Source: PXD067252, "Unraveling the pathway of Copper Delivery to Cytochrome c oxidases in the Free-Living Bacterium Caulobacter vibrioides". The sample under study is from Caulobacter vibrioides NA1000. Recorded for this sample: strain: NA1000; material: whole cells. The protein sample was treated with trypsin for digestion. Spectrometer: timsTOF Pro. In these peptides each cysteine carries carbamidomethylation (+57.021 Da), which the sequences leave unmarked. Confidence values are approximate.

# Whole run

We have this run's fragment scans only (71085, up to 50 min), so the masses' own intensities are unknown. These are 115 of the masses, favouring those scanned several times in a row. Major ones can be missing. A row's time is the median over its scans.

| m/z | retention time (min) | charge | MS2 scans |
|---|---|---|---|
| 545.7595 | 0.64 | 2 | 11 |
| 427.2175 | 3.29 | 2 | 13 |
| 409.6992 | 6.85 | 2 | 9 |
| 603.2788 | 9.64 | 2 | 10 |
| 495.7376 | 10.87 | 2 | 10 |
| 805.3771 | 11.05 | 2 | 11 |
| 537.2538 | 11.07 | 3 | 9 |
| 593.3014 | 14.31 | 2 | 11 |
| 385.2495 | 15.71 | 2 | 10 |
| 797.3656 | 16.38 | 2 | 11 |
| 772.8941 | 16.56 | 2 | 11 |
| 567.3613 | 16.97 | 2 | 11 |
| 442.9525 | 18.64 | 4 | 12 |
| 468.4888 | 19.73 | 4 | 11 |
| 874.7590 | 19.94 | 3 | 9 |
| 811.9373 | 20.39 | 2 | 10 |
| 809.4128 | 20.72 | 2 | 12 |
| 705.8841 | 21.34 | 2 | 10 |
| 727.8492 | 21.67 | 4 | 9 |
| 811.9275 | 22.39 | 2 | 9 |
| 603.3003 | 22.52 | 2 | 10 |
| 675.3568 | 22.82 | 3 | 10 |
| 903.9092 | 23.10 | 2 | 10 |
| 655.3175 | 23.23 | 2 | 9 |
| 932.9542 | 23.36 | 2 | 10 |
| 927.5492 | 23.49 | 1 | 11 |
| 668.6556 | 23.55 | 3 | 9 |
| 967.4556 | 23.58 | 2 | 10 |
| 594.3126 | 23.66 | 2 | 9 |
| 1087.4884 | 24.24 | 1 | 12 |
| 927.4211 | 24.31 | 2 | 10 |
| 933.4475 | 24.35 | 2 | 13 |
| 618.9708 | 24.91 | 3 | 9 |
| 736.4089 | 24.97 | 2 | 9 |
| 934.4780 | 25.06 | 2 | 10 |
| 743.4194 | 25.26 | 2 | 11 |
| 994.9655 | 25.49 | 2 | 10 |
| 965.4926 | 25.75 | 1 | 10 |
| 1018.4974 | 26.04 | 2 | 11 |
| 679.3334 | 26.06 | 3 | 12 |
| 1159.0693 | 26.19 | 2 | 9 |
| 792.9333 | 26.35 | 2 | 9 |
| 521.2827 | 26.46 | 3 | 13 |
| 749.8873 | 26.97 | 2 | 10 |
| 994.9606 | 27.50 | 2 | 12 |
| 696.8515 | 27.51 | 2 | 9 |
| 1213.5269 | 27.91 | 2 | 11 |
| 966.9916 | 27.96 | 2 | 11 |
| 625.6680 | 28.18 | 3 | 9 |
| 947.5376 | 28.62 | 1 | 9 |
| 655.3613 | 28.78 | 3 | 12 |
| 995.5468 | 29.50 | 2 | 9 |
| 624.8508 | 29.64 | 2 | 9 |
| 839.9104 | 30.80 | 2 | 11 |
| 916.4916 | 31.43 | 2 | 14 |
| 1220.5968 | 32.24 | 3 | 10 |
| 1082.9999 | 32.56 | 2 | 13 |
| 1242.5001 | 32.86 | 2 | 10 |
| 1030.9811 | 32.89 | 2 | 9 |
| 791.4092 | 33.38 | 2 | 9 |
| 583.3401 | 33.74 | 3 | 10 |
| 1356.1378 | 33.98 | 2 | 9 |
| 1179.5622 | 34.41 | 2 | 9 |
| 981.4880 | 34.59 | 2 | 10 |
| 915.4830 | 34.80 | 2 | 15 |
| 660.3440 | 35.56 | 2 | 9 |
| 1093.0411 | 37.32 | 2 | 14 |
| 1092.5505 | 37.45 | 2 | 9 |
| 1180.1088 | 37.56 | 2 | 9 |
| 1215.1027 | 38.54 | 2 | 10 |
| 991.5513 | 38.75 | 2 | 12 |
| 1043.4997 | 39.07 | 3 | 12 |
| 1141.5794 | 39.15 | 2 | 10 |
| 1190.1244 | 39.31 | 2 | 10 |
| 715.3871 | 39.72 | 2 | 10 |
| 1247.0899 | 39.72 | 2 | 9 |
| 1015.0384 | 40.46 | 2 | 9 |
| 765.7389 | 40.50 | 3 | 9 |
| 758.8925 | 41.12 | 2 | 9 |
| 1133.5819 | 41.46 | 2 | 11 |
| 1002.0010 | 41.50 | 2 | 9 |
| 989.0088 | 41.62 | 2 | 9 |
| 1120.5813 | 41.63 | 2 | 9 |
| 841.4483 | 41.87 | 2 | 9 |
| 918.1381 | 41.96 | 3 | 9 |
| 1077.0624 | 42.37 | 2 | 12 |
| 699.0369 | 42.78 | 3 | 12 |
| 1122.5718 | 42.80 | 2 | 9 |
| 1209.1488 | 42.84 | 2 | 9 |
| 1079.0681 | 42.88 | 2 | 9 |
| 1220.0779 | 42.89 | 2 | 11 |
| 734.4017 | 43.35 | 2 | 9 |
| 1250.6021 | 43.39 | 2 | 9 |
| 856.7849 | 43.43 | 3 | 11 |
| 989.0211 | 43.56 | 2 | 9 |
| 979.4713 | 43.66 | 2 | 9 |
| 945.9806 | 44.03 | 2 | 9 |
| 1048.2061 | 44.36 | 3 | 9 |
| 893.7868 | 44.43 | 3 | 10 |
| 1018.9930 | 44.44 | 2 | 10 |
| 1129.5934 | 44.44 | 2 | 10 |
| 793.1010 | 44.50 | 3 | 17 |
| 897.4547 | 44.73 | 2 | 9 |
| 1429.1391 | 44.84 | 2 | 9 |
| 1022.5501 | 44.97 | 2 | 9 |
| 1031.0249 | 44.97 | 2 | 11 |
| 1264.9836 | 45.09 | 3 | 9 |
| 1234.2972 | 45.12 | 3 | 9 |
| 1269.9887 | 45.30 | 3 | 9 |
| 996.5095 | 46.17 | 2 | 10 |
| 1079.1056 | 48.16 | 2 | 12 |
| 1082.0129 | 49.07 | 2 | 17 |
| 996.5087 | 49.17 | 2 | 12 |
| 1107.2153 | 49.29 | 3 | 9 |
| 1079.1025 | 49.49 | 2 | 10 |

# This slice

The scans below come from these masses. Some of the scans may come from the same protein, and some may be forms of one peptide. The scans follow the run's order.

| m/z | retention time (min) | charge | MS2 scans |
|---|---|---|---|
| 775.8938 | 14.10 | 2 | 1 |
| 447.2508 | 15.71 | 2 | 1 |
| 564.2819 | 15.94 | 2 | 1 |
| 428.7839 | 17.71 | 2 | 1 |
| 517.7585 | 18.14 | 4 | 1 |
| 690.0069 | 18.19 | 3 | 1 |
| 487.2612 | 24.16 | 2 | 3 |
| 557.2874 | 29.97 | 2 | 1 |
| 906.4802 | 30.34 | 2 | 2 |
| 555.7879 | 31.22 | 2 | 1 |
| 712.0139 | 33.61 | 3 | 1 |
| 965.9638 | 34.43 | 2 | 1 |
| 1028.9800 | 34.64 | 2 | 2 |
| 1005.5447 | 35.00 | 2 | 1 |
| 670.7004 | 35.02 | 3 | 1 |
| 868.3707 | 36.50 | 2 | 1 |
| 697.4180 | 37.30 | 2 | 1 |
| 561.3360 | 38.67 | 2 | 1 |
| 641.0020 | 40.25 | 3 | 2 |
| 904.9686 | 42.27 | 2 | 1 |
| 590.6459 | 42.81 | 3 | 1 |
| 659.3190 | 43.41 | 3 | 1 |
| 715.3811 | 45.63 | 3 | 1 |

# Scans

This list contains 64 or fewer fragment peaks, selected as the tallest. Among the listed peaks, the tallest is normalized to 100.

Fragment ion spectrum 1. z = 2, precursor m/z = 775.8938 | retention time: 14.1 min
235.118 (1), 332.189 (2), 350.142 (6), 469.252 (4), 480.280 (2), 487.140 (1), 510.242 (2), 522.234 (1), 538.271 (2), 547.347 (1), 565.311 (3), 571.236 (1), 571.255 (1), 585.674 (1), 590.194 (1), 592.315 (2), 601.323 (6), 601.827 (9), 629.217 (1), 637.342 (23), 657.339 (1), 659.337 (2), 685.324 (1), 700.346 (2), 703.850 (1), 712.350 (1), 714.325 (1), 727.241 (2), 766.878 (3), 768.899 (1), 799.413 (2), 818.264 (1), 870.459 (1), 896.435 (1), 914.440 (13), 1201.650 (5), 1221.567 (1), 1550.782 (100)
Labelled peaks: y3 = 332.189; y4 = 469.252; y6 = 637.342; y11 = 1201.650; y11++ = 601.323; b2 = 235.118; b3 = 350.142; b6 = 700.346; b7 = 799.413; b8 = 914.440; y11-H2O++ = 592.315; b8-H2O = 896.435; precursor-H2O++ = 766.878
Proposed peptide: PHDPRPVDPAHGQK (secure, 99%)
Source protein: FtsZ-localized protein C (fzlC, A0A0H3C3S1)

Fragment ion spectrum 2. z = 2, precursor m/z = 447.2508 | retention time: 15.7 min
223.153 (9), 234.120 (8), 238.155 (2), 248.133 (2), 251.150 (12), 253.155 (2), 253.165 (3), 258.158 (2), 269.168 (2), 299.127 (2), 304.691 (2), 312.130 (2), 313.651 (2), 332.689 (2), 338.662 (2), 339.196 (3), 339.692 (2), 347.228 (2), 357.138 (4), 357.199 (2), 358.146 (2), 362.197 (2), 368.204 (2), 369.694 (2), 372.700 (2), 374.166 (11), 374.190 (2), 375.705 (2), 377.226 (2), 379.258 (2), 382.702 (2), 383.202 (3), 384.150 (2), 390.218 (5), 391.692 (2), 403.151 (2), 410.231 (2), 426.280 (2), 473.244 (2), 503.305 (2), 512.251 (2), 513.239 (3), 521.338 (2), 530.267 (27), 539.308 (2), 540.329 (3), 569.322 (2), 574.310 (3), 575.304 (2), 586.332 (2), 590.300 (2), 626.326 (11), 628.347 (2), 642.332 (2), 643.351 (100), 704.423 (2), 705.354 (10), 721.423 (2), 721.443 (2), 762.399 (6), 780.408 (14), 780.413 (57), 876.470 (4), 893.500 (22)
Labelled peaks: y4 = 374.166; y5 = 530.267; y6 = 643.351; y7 = 780.413; b2 = 251.150; b6 = 704.423; y4-NH3 = 357.138; y5-NH3 = 513.239; y6-NH3 = 626.326; y7-H2O = 762.399; b4-NH3 = 503.305; a2 = 223.153
Proposed peptide: LHLRPSNG (secure, 99%)
Source protein: Two-component response regulator (CCNA_03434, A0A0H3CD95)

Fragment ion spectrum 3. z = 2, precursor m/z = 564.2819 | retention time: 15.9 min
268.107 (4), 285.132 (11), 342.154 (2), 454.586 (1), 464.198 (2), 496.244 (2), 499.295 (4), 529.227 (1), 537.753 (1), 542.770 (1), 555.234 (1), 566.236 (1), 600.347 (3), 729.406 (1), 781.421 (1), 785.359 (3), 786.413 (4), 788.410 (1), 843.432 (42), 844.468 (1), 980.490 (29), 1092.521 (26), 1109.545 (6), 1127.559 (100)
Labelled peaks: y5 = 499.295; y6 = 600.347; y8 = 786.413; y9 = 843.432; y10 = 980.490; b2 = 285.132; b3 = 342.154; b8 = 785.359; precursor = 1127.559
Proposed peptide: FHGGETVGPAR (secure, 99%)
Source protein: FtsZ-localized protein C (fzlC, A0A0H3C3S1)

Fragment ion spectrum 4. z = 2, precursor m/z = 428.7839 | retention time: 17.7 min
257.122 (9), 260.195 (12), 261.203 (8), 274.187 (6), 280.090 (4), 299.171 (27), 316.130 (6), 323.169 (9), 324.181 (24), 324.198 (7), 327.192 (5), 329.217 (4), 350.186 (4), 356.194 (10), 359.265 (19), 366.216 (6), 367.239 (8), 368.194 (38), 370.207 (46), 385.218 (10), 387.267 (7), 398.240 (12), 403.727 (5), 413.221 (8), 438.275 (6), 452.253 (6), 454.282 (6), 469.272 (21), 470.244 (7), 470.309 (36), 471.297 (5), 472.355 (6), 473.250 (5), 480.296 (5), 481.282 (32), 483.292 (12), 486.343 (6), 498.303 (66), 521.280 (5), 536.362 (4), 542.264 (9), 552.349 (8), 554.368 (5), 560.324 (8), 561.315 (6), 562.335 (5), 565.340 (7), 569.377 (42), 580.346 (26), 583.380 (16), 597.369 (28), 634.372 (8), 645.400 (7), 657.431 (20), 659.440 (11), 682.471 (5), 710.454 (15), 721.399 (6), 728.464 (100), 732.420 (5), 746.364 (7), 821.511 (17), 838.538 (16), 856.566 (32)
Labelled peaks: y2 = 260.195; y3 = 359.265; y6 = 657.431; y6++ = 329.217; y7 = 728.464; b4 = 385.218; b5 = 498.303; b6 = 597.369; b7 = 710.454; y5-NH3 = 583.380; b4-NH3 = 368.194; b5-H2O = 480.296; b5-NH3 = 481.282; b6-NH3 = 580.346; a5 = 470.309; a6 = 569.377; AGQ internal = 257.122; GQI internal = 299.171; AGQI internal = 370.207; GQIV internal = 398.240
Proposed peptide: KAGQIVLK (secure, 99%)
Source protein: FtsZ-localized protein C (fzlC, A0A0H3C3S1)

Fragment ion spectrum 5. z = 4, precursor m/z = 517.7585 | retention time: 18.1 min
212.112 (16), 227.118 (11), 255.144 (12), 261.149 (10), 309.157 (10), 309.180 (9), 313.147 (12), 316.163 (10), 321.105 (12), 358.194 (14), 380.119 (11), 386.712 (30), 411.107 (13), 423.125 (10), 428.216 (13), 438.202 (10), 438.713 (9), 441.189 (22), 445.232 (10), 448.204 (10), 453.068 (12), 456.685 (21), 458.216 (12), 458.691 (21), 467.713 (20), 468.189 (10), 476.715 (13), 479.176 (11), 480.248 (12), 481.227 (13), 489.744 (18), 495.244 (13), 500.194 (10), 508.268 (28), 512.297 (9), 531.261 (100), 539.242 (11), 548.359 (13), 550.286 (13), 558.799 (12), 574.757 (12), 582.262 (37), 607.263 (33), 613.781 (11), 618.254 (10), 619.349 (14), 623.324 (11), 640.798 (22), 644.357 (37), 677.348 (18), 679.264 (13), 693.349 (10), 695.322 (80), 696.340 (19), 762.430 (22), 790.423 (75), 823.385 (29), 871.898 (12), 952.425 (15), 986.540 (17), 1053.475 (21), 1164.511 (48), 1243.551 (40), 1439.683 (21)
Labelled peaks: y5 = 695.322; y6 = 823.385; y7 = 952.425; y7++ = 476.715; y8 = 1053.475; b7 = 790.423; b9++ = 508.268; b10++ = 558.799; b11++ = 623.324; y3-NH3 = 458.216; y7-H2O++ = 467.713; y9-NH3 = 1164.511; y9-H2O++ = 582.262; b6-H2O = 644.357; b7-H2O++ = 386.712; b10-NH3++ = 550.286
Proposed peptide: IHRPASQPQTEQYGHYR (probable, 90%)
Source protein: Two-component response regulator (CCNA_03434, A0A0H3CD95)

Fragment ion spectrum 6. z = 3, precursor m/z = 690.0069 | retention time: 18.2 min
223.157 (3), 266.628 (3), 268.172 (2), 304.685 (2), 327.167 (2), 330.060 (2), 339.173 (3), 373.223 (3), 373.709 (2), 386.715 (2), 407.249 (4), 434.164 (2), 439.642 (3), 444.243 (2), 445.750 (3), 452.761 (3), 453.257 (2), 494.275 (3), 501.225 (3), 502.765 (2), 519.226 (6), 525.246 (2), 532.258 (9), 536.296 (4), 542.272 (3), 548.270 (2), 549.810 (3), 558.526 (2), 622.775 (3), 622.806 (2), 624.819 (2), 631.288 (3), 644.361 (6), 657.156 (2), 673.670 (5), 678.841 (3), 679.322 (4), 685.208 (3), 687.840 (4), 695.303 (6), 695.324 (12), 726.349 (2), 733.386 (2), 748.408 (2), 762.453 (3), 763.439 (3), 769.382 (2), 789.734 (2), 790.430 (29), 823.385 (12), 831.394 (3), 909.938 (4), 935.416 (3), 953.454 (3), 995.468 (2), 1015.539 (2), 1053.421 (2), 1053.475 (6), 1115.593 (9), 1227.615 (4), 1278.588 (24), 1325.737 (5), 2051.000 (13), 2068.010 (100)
The same neutral mass as scan 5, at another charge and at about the same time. The peaks in common include scan 5's b7, y5, y6 and y8.
Labelled peaks: y4 = 532.258; y5 = 695.324; y6 = 823.385; y8 = 1053.475; y10 = 1278.588; y14++ = 831.394; b3 = 407.249; b7 = 790.430; b8++ = 444.243; b9 = 1015.539; y7-NH3 = 935.416; y10-NH3++ = 631.288; y11-NH3++ = 695.303; b6-H2O = 644.361; b7-H2O++ = 386.715; b11-H2O = 1227.615; b12-NH3++ = 678.841; a2 = 223.157; precursor = 2068.010; PQT internal = 327.167
Proposed peptide: IHRPASQPQTEQYGHYR (probable, 90%)
Source protein: Two-component response regulator (CCNA_03434, A0A0H3CD95)

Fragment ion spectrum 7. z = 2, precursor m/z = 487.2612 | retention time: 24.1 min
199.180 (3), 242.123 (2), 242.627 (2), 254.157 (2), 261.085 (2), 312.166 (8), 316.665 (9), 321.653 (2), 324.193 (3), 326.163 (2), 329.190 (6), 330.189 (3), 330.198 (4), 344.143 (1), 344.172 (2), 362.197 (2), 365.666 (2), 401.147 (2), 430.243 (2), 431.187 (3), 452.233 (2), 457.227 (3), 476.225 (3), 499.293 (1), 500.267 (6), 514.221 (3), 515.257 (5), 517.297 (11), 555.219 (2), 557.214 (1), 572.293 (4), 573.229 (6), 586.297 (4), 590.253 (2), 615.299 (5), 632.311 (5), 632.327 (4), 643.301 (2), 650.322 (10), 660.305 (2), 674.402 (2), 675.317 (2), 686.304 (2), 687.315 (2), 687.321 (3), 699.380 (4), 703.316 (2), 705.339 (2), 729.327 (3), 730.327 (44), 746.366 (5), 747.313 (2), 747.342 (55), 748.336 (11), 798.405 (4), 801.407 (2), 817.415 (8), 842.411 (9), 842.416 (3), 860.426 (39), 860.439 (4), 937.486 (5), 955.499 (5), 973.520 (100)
Labelled peaks: y3 = 517.297; y4 = 632.327; y4++ = 316.665; y5 = 747.342; y6 = 860.439; b4 = 457.227; b5 = 643.301; y3-NH3 = 500.267; y4-NH3 = 615.299; y5-H2O = 729.327; y5-NH3 = 730.327; y5-NH3++ = 365.666; y6-H2O = 842.416; b3-H2O = 324.193; a2 = 199.180; precursor = 973.520; IDD internal = 344.143
Proposed peptide: LIDDWRR (probable, 95%)
Source protein: FtsZ-localized protein C (fzlC, A0A0H3C3S1)

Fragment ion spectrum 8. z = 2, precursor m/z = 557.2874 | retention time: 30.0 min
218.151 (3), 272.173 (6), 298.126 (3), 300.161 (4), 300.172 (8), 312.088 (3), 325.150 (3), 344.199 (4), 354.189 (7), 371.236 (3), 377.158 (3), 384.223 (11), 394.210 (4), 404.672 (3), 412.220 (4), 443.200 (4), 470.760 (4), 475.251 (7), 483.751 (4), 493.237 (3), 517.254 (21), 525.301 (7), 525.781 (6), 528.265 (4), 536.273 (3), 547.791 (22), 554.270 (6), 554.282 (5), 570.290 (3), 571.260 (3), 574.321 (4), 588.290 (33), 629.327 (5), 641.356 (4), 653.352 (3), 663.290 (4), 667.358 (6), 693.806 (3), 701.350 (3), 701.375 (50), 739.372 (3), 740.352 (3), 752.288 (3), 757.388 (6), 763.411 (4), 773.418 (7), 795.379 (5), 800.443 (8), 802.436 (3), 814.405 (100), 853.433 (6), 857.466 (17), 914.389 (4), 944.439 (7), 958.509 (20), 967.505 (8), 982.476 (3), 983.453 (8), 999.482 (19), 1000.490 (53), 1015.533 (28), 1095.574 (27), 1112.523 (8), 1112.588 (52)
Labelled peaks: y5 = 629.327; y6 = 757.388; y7 = 814.405; y8 = 1000.490; b2 = 300.172; b5 = 641.356; b7 = 853.433; y6-H2O = 739.372; y6-NH3 = 740.352; y8-H2O = 982.476; y8-NH3 = 983.453; b8-NH3++ = 475.251; a2 = 272.173; WGQR internal = 528.265
Proposed peptide: IWGQRPDLE (secure, 99%)
Source protein: Two-component response regulator (CCNA_03434, A0A0H3CD95)

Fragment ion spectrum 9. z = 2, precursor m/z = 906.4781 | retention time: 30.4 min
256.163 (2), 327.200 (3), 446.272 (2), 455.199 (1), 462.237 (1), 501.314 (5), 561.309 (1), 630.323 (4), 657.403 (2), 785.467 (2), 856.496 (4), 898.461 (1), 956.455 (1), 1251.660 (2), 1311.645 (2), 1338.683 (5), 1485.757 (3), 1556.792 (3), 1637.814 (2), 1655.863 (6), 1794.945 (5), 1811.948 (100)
Labelled peaks: y5 = 501.314; y7 = 657.403; y8 = 785.467; y9 = 856.496; y13 = 1251.660; y14 = 1338.683; y15 = 1485.757; y16 = 1556.792; y17 = 1655.863; b3 = 256.163; b4 = 327.200; b6 = 561.309; b10 = 956.455; b14 = 1311.645; b18 = 1637.814; b7-H2O = 630.323; precursor = 1811.948
Proposed peptide: GVVAFSSGNHAQGVALAAR (secure, 99%)
Source protein: Threo-3-hydroxyaspartate ammonia-lyase (CCNA_03203, A0A0H3CCI7)

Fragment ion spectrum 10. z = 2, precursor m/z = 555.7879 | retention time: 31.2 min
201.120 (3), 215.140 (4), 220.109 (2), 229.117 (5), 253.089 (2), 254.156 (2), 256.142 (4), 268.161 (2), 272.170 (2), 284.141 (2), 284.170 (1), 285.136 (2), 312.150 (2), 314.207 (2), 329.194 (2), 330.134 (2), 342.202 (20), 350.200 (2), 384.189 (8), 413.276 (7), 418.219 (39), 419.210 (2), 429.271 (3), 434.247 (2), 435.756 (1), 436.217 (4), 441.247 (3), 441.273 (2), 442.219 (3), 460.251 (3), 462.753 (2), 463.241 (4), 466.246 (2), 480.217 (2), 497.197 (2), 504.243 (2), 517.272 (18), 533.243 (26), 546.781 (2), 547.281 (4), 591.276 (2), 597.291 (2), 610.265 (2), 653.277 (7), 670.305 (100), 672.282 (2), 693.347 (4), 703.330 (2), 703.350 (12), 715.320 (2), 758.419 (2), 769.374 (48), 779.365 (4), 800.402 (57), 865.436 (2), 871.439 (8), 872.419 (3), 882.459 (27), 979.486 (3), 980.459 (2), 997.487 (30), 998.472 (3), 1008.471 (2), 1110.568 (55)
Labelled peaks: y3 = 418.219; y4 = 533.243; y5 = 670.305; y6 = 769.374; y7 = 882.459; y8 = 997.487; b2 = 229.117; b3 = 342.202; b4 = 441.273; b6 = 693.347; y5-NH3 = 653.277; y7-NH3 = 865.436; y8-H2O = 979.486; y8-NH3 = 980.459; a2 = 201.120; a3 = 314.207; a4 = 413.276; precursor-H2O++ = 546.781; precursor-NH3++ = 547.281; precursor = 1110.568
Proposed peptide: LDIVHDGWR (secure, 99%)
Source protein: FtsZ-localized protein C (fzlC, A0A0H3C3S1)

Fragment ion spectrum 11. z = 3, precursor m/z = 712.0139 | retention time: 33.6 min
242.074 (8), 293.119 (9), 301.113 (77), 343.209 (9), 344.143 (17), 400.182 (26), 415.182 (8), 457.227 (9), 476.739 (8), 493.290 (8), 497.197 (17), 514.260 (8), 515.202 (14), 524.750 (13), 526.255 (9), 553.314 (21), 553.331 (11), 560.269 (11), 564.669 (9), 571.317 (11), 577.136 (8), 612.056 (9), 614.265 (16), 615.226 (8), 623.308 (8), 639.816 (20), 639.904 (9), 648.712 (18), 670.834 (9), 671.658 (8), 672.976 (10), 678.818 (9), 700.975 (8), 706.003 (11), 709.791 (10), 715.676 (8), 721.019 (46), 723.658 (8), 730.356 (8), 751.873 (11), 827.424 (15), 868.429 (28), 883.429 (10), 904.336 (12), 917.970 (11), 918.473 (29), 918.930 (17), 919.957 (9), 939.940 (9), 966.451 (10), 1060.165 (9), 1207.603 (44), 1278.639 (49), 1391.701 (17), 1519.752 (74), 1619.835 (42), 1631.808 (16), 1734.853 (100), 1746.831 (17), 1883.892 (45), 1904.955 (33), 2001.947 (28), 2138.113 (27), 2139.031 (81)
Labelled peaks: y5 = 553.314; y8++ = 476.739; y11 = 1207.603; y12 = 1278.639; y12++ = 639.816; y13 = 1391.701; y15 = 1619.835; y16 = 1734.853; y18 = 1904.955; b3 = 301.113; b4 = 400.182; b5 = 515.202; y14-H2O++ = 751.873; y19-H2O = 2001.947; b5-H2O = 497.197; precursor-H2O+++ = 706.003; DVE internal = 344.143; DVEI internal = 457.227
Proposed peptide: NDAVDVEIAPSAHFDHGLAR (probable, 90%)
Source protein: FtsZ-localized protein C (fzlC, A0A0H3C3S1)

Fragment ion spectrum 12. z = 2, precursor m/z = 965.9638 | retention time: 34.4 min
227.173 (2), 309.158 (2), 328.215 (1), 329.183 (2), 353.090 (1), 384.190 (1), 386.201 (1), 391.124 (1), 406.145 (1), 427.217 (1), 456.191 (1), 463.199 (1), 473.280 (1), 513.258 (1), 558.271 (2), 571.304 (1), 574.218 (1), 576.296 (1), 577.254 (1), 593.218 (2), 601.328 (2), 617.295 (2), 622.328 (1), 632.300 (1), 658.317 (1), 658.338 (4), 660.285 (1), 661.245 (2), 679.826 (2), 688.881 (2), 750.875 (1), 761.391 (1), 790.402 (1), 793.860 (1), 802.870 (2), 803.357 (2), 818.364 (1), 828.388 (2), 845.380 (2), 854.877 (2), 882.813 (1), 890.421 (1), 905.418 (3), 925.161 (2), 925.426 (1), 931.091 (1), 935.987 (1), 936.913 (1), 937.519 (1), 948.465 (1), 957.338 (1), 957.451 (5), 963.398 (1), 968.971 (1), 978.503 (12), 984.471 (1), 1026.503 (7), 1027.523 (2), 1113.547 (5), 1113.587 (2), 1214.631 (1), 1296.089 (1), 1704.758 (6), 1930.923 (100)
Labelled peaks: y5 = 601.328; y6 = 658.338; y10 = 1026.503; y11 = 1113.547; y16 = 1704.758; b2 = 227.173; b6 = 632.300; b8 = 905.418; y4-NH3 = 513.258; b9-H2O = 984.471; precursor-NH3++ = 957.451; precursor = 1930.923
Proposed peptide: LITSCGWSPEAAGAHAFR (probable, 90%)
Source protein: FtsZ-localized protein C (fzlC, A0A0H3C3S1)

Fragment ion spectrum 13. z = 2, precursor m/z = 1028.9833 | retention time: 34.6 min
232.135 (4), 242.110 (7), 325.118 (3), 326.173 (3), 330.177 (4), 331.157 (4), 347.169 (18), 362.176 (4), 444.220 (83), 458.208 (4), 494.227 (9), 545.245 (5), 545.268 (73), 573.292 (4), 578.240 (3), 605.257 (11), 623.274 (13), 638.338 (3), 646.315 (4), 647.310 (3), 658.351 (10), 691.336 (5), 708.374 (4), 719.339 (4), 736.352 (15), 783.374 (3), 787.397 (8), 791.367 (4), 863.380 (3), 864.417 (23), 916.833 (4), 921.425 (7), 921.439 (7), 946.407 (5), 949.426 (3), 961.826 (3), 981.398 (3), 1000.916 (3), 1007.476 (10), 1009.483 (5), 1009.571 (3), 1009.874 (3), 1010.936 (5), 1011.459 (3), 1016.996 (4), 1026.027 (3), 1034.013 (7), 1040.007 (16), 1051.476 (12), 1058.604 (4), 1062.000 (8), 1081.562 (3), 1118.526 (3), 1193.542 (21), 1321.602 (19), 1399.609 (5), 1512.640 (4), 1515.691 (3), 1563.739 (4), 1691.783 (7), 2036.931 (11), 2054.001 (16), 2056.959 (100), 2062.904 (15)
Labelled peaks: nothing assigned
Proposed peptide: no confident match

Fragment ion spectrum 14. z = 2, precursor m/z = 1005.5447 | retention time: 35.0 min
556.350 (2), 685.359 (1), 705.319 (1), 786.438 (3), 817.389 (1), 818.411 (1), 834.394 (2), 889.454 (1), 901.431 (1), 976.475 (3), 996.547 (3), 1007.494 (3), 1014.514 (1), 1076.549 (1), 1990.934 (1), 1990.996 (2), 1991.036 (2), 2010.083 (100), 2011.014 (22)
Labelled peaks: y6 = 685.359; y8 = 901.431; y9 = 1014.514; b6 = 556.350; b8 = 786.438; precursor-H2O++ = 996.547; precursor = 2010.083
Proposed peptide: LKGSAVETPLIESPALNDR (probable, 90%)
Source protein: Threo-3-hydroxyaspartate ammonia-lyase (CCNA_03203, A0A0H3CCI7)

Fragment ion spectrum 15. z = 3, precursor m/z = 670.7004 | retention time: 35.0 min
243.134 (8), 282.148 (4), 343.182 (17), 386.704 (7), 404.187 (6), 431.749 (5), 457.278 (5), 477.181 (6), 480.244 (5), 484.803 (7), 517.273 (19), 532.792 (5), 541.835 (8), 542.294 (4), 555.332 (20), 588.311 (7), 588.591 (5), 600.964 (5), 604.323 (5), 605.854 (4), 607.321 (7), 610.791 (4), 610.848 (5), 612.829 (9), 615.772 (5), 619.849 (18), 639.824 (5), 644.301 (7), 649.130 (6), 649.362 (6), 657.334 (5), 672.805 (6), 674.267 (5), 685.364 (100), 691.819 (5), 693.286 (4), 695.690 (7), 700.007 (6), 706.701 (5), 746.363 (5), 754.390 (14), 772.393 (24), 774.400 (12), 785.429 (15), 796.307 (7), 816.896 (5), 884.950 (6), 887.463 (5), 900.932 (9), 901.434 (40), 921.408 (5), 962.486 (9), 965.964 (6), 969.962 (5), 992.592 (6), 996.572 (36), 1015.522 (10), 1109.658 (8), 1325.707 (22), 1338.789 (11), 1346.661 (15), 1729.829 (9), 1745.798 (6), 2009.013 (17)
Labelled peaks: y3 = 404.187; y4 = 517.273; y5 = 588.311; y6 = 685.364; y6++ = 343.182; y7 = 772.393; y7++ = 386.704; y8 = 901.434; y11++ = 612.829; y17++ = 884.950; b5 = 457.278; b10 = 996.572; b11 = 1109.658; b11++ = 555.332; b12++ = 619.849; b13 = 1325.707; y7-H2O = 754.390; y11-NH3++ = 604.323; b12-H2O++ = 610.848; IE internal = 243.134
Proposed peptide: LKGSAVETPLIESPALNDR (secure, 99%)
Source protein: Threo-3-hydroxyaspartate ammonia-lyase (CCNA_03203, A0A0H3CCI7)

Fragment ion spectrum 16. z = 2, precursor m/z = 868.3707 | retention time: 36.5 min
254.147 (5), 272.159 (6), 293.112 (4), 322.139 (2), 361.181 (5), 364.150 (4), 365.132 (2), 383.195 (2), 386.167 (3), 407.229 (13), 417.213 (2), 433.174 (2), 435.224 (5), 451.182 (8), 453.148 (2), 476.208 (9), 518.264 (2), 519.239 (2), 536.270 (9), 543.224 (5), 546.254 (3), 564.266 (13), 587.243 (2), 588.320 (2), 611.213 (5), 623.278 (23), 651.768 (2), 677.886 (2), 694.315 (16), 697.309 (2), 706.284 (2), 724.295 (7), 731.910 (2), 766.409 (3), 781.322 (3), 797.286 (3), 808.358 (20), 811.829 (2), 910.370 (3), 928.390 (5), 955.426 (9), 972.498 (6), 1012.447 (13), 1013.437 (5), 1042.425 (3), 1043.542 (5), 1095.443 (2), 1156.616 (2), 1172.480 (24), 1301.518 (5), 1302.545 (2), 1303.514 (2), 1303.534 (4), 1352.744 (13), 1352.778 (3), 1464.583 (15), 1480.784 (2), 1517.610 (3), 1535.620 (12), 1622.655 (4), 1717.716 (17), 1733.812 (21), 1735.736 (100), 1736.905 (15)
Labelled peaks: y3 = 361.181; y4 = 476.208; y5 = 623.278; y6 = 694.315; y7 = 808.358; y8 = 955.426; y9 = 1012.447; y10 = 1172.480; y11 = 1301.518; y12 = 1464.583; y13 = 1535.620; y14 = 1622.655; y14++ = 811.829; b3 = 272.159; b4 = 435.224; b5 = 564.266; b6 = 724.295; b7 = 781.322; b8 = 928.390; b9 = 1042.425; y13-H2O = 1517.610; b3-H2O = 254.147; b4-H2O = 417.213; b5-H2O = 546.254; b6-H2O = 706.284; b8-H2O = 910.370; a4 = 407.229; a5 = 536.270; precursor = 1735.736; YE internal = 293.112; SAY internal = 322.139; AYE internal = 364.150; SAYE internal = 451.182
Proposed peptide: LSAYECGFNAFDDAR (secure, 99%)
Source protein: NADH-quinone oxidoreductase subunit A (nuoA, A0A0H3C814)

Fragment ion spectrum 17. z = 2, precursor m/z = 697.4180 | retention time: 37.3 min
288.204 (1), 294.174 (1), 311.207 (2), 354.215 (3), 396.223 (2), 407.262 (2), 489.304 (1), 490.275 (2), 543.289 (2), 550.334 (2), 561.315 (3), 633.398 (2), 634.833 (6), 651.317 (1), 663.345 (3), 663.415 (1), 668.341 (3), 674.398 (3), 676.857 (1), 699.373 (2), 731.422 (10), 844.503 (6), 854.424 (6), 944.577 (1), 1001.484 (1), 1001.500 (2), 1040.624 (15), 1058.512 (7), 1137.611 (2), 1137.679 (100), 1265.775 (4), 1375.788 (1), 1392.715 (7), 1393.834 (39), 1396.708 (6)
Labelled peaks: y4 = 490.275; y5 = 561.315; y6 = 674.398; y7 = 731.422; y8 = 844.503; y10 = 1040.624; y11 = 1137.679; y12 = 1265.775; y12++ = 633.398; b4 = 354.215; b6 = 550.334; b7 = 663.415; precursor = 1393.834
Proposed peptide: AGKPPVLGLAFPAR (secure, 99%)
Source protein: FtsZ-localized protein C (fzlC, A0A0H3C3S1)

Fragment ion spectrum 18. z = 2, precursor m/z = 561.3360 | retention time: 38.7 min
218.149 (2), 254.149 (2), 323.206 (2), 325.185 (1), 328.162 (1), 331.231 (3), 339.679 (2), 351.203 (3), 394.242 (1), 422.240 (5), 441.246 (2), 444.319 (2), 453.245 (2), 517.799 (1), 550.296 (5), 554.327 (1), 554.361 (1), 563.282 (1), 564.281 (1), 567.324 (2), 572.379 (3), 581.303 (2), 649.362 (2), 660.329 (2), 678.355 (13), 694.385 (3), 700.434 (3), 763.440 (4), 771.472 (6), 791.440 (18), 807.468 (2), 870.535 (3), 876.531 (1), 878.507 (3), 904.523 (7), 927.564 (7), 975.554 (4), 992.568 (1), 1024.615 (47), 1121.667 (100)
Labelled peaks: y2 = 218.149; y3 = 331.231; y4 = 444.319; y5 = 572.379; y6 = 700.434; y7 = 771.472; y8 = 870.535; y9 = 927.564; y10 = 1024.615; b4 = 351.203; b5 = 422.240; b6 = 550.296; b7 = 678.355; b8 = 791.440; b9 = 904.523; b10 = 975.554; a4 = 323.206; a5 = 394.242; a8 = 763.440; a9 = 876.531; precursor = 1121.667; PGV internal = 254.149; PGVA internal = 325.185; AQQ internal = 328.162; AQQL internal = 441.246; PGVAQ internal = 453.245; PGVAQQ internal = 581.303
Proposed peptide: PPGVAQQLLAK (secure, 99%)
Source protein: Phosphopantetheine adenylyltransferase (coaD, B8GVE7)

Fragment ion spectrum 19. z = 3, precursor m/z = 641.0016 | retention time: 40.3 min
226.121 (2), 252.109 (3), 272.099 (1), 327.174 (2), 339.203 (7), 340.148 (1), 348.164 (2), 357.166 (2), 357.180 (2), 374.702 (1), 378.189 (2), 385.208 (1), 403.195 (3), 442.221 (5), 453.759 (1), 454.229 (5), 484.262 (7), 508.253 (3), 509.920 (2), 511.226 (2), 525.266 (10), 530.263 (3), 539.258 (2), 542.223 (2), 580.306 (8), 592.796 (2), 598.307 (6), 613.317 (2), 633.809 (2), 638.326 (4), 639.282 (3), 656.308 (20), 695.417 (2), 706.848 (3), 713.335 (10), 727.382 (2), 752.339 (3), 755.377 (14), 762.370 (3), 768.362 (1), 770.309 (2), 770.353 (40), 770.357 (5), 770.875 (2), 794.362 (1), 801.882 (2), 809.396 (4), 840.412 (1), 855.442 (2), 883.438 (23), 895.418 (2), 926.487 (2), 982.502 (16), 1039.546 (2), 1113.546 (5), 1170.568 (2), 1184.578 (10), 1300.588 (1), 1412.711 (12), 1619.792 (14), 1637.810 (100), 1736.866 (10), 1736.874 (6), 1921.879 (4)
Labelled peaks: y4 = 484.262; y6 = 598.307; y7 = 713.335; y7++ = 357.166; y8 = 770.353; y9 = 883.438; y9++ = 442.221; y10 = 982.502; y11 = 1113.546; y12 = 1184.578; y12++ = 592.796; y14 = 1412.711; y14++ = 706.848; y15++ = 770.875; y16 = 1637.810; y17 = 1736.874; y6-H2O = 580.306; y7-H2O++ = 348.164; y8-H2O = 752.339; y15-NH3++ = 762.370; y16-H2O = 1619.792; GGH internal = 252.109; PQL internal = 339.203; VLGD internal = 385.208; PQLD internal = 454.229; PQLDA internal = 525.266; PQLDAM internal = 656.308
Proposed peptide: ALVPQLDAMVLGDGGHATR (secure, 99%)
Source protein: FtsZ-localized protein C (fzlC, A0A0H3C3S1)

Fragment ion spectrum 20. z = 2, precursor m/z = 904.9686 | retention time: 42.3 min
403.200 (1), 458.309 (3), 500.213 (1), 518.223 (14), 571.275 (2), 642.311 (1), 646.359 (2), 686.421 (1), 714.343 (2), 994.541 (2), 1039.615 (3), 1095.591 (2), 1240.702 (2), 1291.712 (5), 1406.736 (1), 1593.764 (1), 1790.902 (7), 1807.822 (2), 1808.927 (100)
Labelled peaks: y4 = 458.309; y6 = 686.421; y9 = 994.541; y10 = 1095.591; y12 = 1291.712; y12++ = 646.359; y13 = 1406.736; b4 = 403.200; b5 = 518.223; b7 = 714.343; b5-H2O = 500.213; precursor = 1808.927
Proposed peptide: PGTFDPVTNGHLDIIGR (probable, 90%)
Source protein: Phosphopantetheine adenylyltransferase (coaD, B8GVE7)

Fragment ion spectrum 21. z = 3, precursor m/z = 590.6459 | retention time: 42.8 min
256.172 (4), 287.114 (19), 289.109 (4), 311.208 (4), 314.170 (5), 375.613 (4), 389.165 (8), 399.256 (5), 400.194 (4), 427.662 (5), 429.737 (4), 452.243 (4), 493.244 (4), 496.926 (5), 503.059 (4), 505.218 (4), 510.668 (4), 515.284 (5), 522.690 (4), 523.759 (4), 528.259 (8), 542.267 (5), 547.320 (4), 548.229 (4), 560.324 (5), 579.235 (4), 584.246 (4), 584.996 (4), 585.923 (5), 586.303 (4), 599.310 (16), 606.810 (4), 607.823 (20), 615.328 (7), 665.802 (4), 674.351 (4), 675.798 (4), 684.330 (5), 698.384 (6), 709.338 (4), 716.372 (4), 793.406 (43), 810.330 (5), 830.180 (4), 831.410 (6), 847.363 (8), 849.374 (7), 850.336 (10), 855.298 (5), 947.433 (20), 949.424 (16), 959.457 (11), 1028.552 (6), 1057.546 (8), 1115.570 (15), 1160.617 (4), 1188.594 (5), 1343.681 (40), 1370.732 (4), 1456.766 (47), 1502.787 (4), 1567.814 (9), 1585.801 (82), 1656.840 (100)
Labelled peaks: y2 = 287.114; y3 = 400.194; y8 = 959.457; y9 = 1115.570; y10++ = 607.823; y11 = 1343.681; y12 = 1456.766; y13 = 1585.801; y13++ = 793.406; y14 = 1656.840; b3 = 314.170; b12 = 1370.732; y10-NH3++ = 599.310; y13-H2O = 1567.814
Proposed peptide: IAEIEVRPFDSLLMH (secure, 99%)
Source protein: Phosphopantetheine adenylyltransferase (coaD, B8GVE7)

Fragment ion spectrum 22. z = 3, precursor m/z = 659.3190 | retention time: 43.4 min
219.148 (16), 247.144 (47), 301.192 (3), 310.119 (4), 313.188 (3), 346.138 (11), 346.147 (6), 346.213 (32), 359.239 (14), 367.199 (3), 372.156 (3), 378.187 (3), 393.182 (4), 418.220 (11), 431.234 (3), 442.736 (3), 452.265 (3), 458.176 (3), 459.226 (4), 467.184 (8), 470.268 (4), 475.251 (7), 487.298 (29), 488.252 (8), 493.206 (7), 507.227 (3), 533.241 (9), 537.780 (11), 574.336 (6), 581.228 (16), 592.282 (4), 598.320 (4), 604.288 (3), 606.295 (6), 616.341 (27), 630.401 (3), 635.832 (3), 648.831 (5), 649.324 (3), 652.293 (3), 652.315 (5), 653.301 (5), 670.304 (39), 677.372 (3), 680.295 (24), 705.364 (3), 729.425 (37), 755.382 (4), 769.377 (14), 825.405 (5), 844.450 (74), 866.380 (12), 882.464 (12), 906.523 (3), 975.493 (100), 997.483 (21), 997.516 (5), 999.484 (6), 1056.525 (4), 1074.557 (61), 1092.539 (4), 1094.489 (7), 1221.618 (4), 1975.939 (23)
Against scan 10, this peptide measures about 865.37 Da heavier. Recurring here: that scan's y3, y4, y5, y6, y7 and y8. Moved by the same mass: that scan's b2 to 1094.489 (b10 here).
Labelled peaks: y3 = 418.220; y4 = 533.241; y5 = 670.304; y6 = 769.377; y7 = 882.464; y8 = 997.483; y10++ = 648.831; y13++ = 755.382; b4 = 467.184; b6 = 581.228; b7 = 680.295; b8 = 866.380; b10 = 1094.489; b11++ = 604.288; y5-H2O = 652.293; y9-H2O = 1092.539; precursor = 1975.939; VGGV internal = 313.188
Proposed peptide: HDDVGGVWLDIVHDGWR (secure, 99%)
Source protein: FtsZ-localized protein C (fzlC, A0A0H3C3S1)

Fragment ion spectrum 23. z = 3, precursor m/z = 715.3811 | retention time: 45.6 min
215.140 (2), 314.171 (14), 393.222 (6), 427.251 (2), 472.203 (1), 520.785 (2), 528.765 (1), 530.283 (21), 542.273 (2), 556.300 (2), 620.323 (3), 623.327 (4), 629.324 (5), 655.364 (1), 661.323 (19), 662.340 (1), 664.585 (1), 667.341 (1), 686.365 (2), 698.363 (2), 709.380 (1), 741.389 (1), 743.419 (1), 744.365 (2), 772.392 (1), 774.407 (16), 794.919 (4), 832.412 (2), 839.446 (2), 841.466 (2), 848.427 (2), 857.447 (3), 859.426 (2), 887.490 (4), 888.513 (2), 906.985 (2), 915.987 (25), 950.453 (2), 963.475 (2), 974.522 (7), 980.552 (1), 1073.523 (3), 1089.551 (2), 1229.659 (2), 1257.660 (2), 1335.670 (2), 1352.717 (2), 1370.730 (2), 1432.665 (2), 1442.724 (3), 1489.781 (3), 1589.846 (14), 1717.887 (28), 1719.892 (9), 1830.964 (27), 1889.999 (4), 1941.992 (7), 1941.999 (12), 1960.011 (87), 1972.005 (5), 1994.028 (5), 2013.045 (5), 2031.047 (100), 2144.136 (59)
Compared with scan 21, the neutral mass is about 374.21 Da heavier. Recurring here: that scan's b3 and b12. Shifted by that mass, divided by the ion's charge: scan 21's y2 to 661.323 (y5 here), y3 to 774.407 (y6 here), y9 to 1489.781 (y12 here), y10++ to 794.919 (y13++ here), y11 to 1717.887 (y14 here).
Labelled peaks: y3 = 393.222; y4 = 530.283; y5 = 661.323; y6 = 774.407; y7 = 887.490; y8 = 974.522; y9 = 1089.551; y11++ = 667.341; y12 = 1489.781; y13++ = 794.919; y14 = 1717.887; y15 = 1830.964; y15++ = 915.987; y16 = 1960.011; y17 = 2031.047; b3 = 314.171; b4 = 427.251; b5 = 556.300; b6 = 655.364; b11++ = 629.324; b12 = 1370.730; y15-H2O++ = 906.985; y16-H2O = 1941.999; y17-H2O = 2013.045; b11-H2O++ = 620.323; b12-H2O = 1352.717; precursor-H2O+++ = 709.380; precursor = 2144.136
Proposed peptide: IAEIEVRPFDSLLMHFAR (secure, 99%)
Source protein: Phosphopantetheine adenylyltransferase (coaD, B8GVE7)

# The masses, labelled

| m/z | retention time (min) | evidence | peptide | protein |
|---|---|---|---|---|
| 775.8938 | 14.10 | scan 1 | PHDPRPVDPAHGQK | fzlC |
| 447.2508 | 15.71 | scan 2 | LHLRPSNG | Two-component response regulator (A0A0H3CD95) |
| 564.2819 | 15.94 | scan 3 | FHGGETVGPAR | fzlC |
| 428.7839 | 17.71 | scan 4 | KAGQIVLK | fzlC |
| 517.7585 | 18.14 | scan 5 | IHRPASQPQTEQYGHYR | Two-component response regulator (A0A0H3CD95) |
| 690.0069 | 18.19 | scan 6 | IHRPASQPQTEQYGHYR | Two-component response regulator (A0A0H3CD95) |
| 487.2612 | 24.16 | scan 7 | LIDDWRR | fzlC |
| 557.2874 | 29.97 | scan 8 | IWGQRPDLE | Two-component response regulator (A0A0H3CD95) |
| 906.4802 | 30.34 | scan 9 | GVVAFSSGNHAQGVALAAR | Threo-3-hydroxyaspartate ammonia-lyase (A0A0H3CCI7) |
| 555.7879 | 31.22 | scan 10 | LDIVHDGWR | fzlC |
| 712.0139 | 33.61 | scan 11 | NDAVDVEIAPSAHFDHGLAR | fzlC |
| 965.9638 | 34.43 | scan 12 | LITSCGWSPEAAGAHAFR | fzlC |
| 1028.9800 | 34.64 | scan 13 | unknown | - |
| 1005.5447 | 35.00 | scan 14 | LKGSAVETPLIESPALNDR | Threo-3-hydroxyaspartate ammonia-lyase (A0A0H3CCI7) |
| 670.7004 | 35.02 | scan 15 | LKGSAVETPLIESPALNDR | Threo-3-hydroxyaspartate ammonia-lyase (A0A0H3CCI7) |
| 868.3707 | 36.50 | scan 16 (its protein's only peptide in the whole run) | LSAYECGFNAFDDAR | nuoA (rests on one peptide) |
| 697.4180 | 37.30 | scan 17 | AGKPPVLGLAFPAR | fzlC |
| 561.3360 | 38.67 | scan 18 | PPGVAQQLLAK | coaD |
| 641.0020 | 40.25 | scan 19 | ALVPQLDAMVLGDGGHATR | fzlC |
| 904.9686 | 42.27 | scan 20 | PGTFDPVTNGHLDIIGR | coaD |
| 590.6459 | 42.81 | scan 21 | IAEIEVRPFDSLLMH | coaD |
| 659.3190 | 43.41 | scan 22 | HDDVGGVWLDIVHDGWR | fzlC |
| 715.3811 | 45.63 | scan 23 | IAEIEVRPFDSLLMHFAR | coaD |

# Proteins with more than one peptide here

- Scans 1, 3, 4, 7, 10, 11, 12, 17, 19 and 22: 10 peptides of FtsZ-localized protein C (fzlC, A0A0H3C3S1). These scans cover residues 2-15, 59-72, 130-136, 227-245, 299-309, 374-391, 434-450 and 529-556 of its 576 residues.
- Scans 2, 5, 6 and 8: 3 peptides of Two-component response regulator (CCNA_03434, A0A0H3CD95). These scans cover residues 154-170, 215-223 and 238-245 of its 270 residues.
- Scans 9, 14 and 15: 2 peptides of Threo-3-hydroxyaspartate ammonia-lyase (CCNA_03203, A0A0H3CCI7). These scans cover residues 15-33 and 71-89 of its 325 residues.
- Scans 18, 20, 21 and 23: 4 peptides of Phosphopantetheine adenylyltransferase (coaD, B8GVE7). These scans cover residues 7-23, 64-81 and 149-159 of its 163 residues.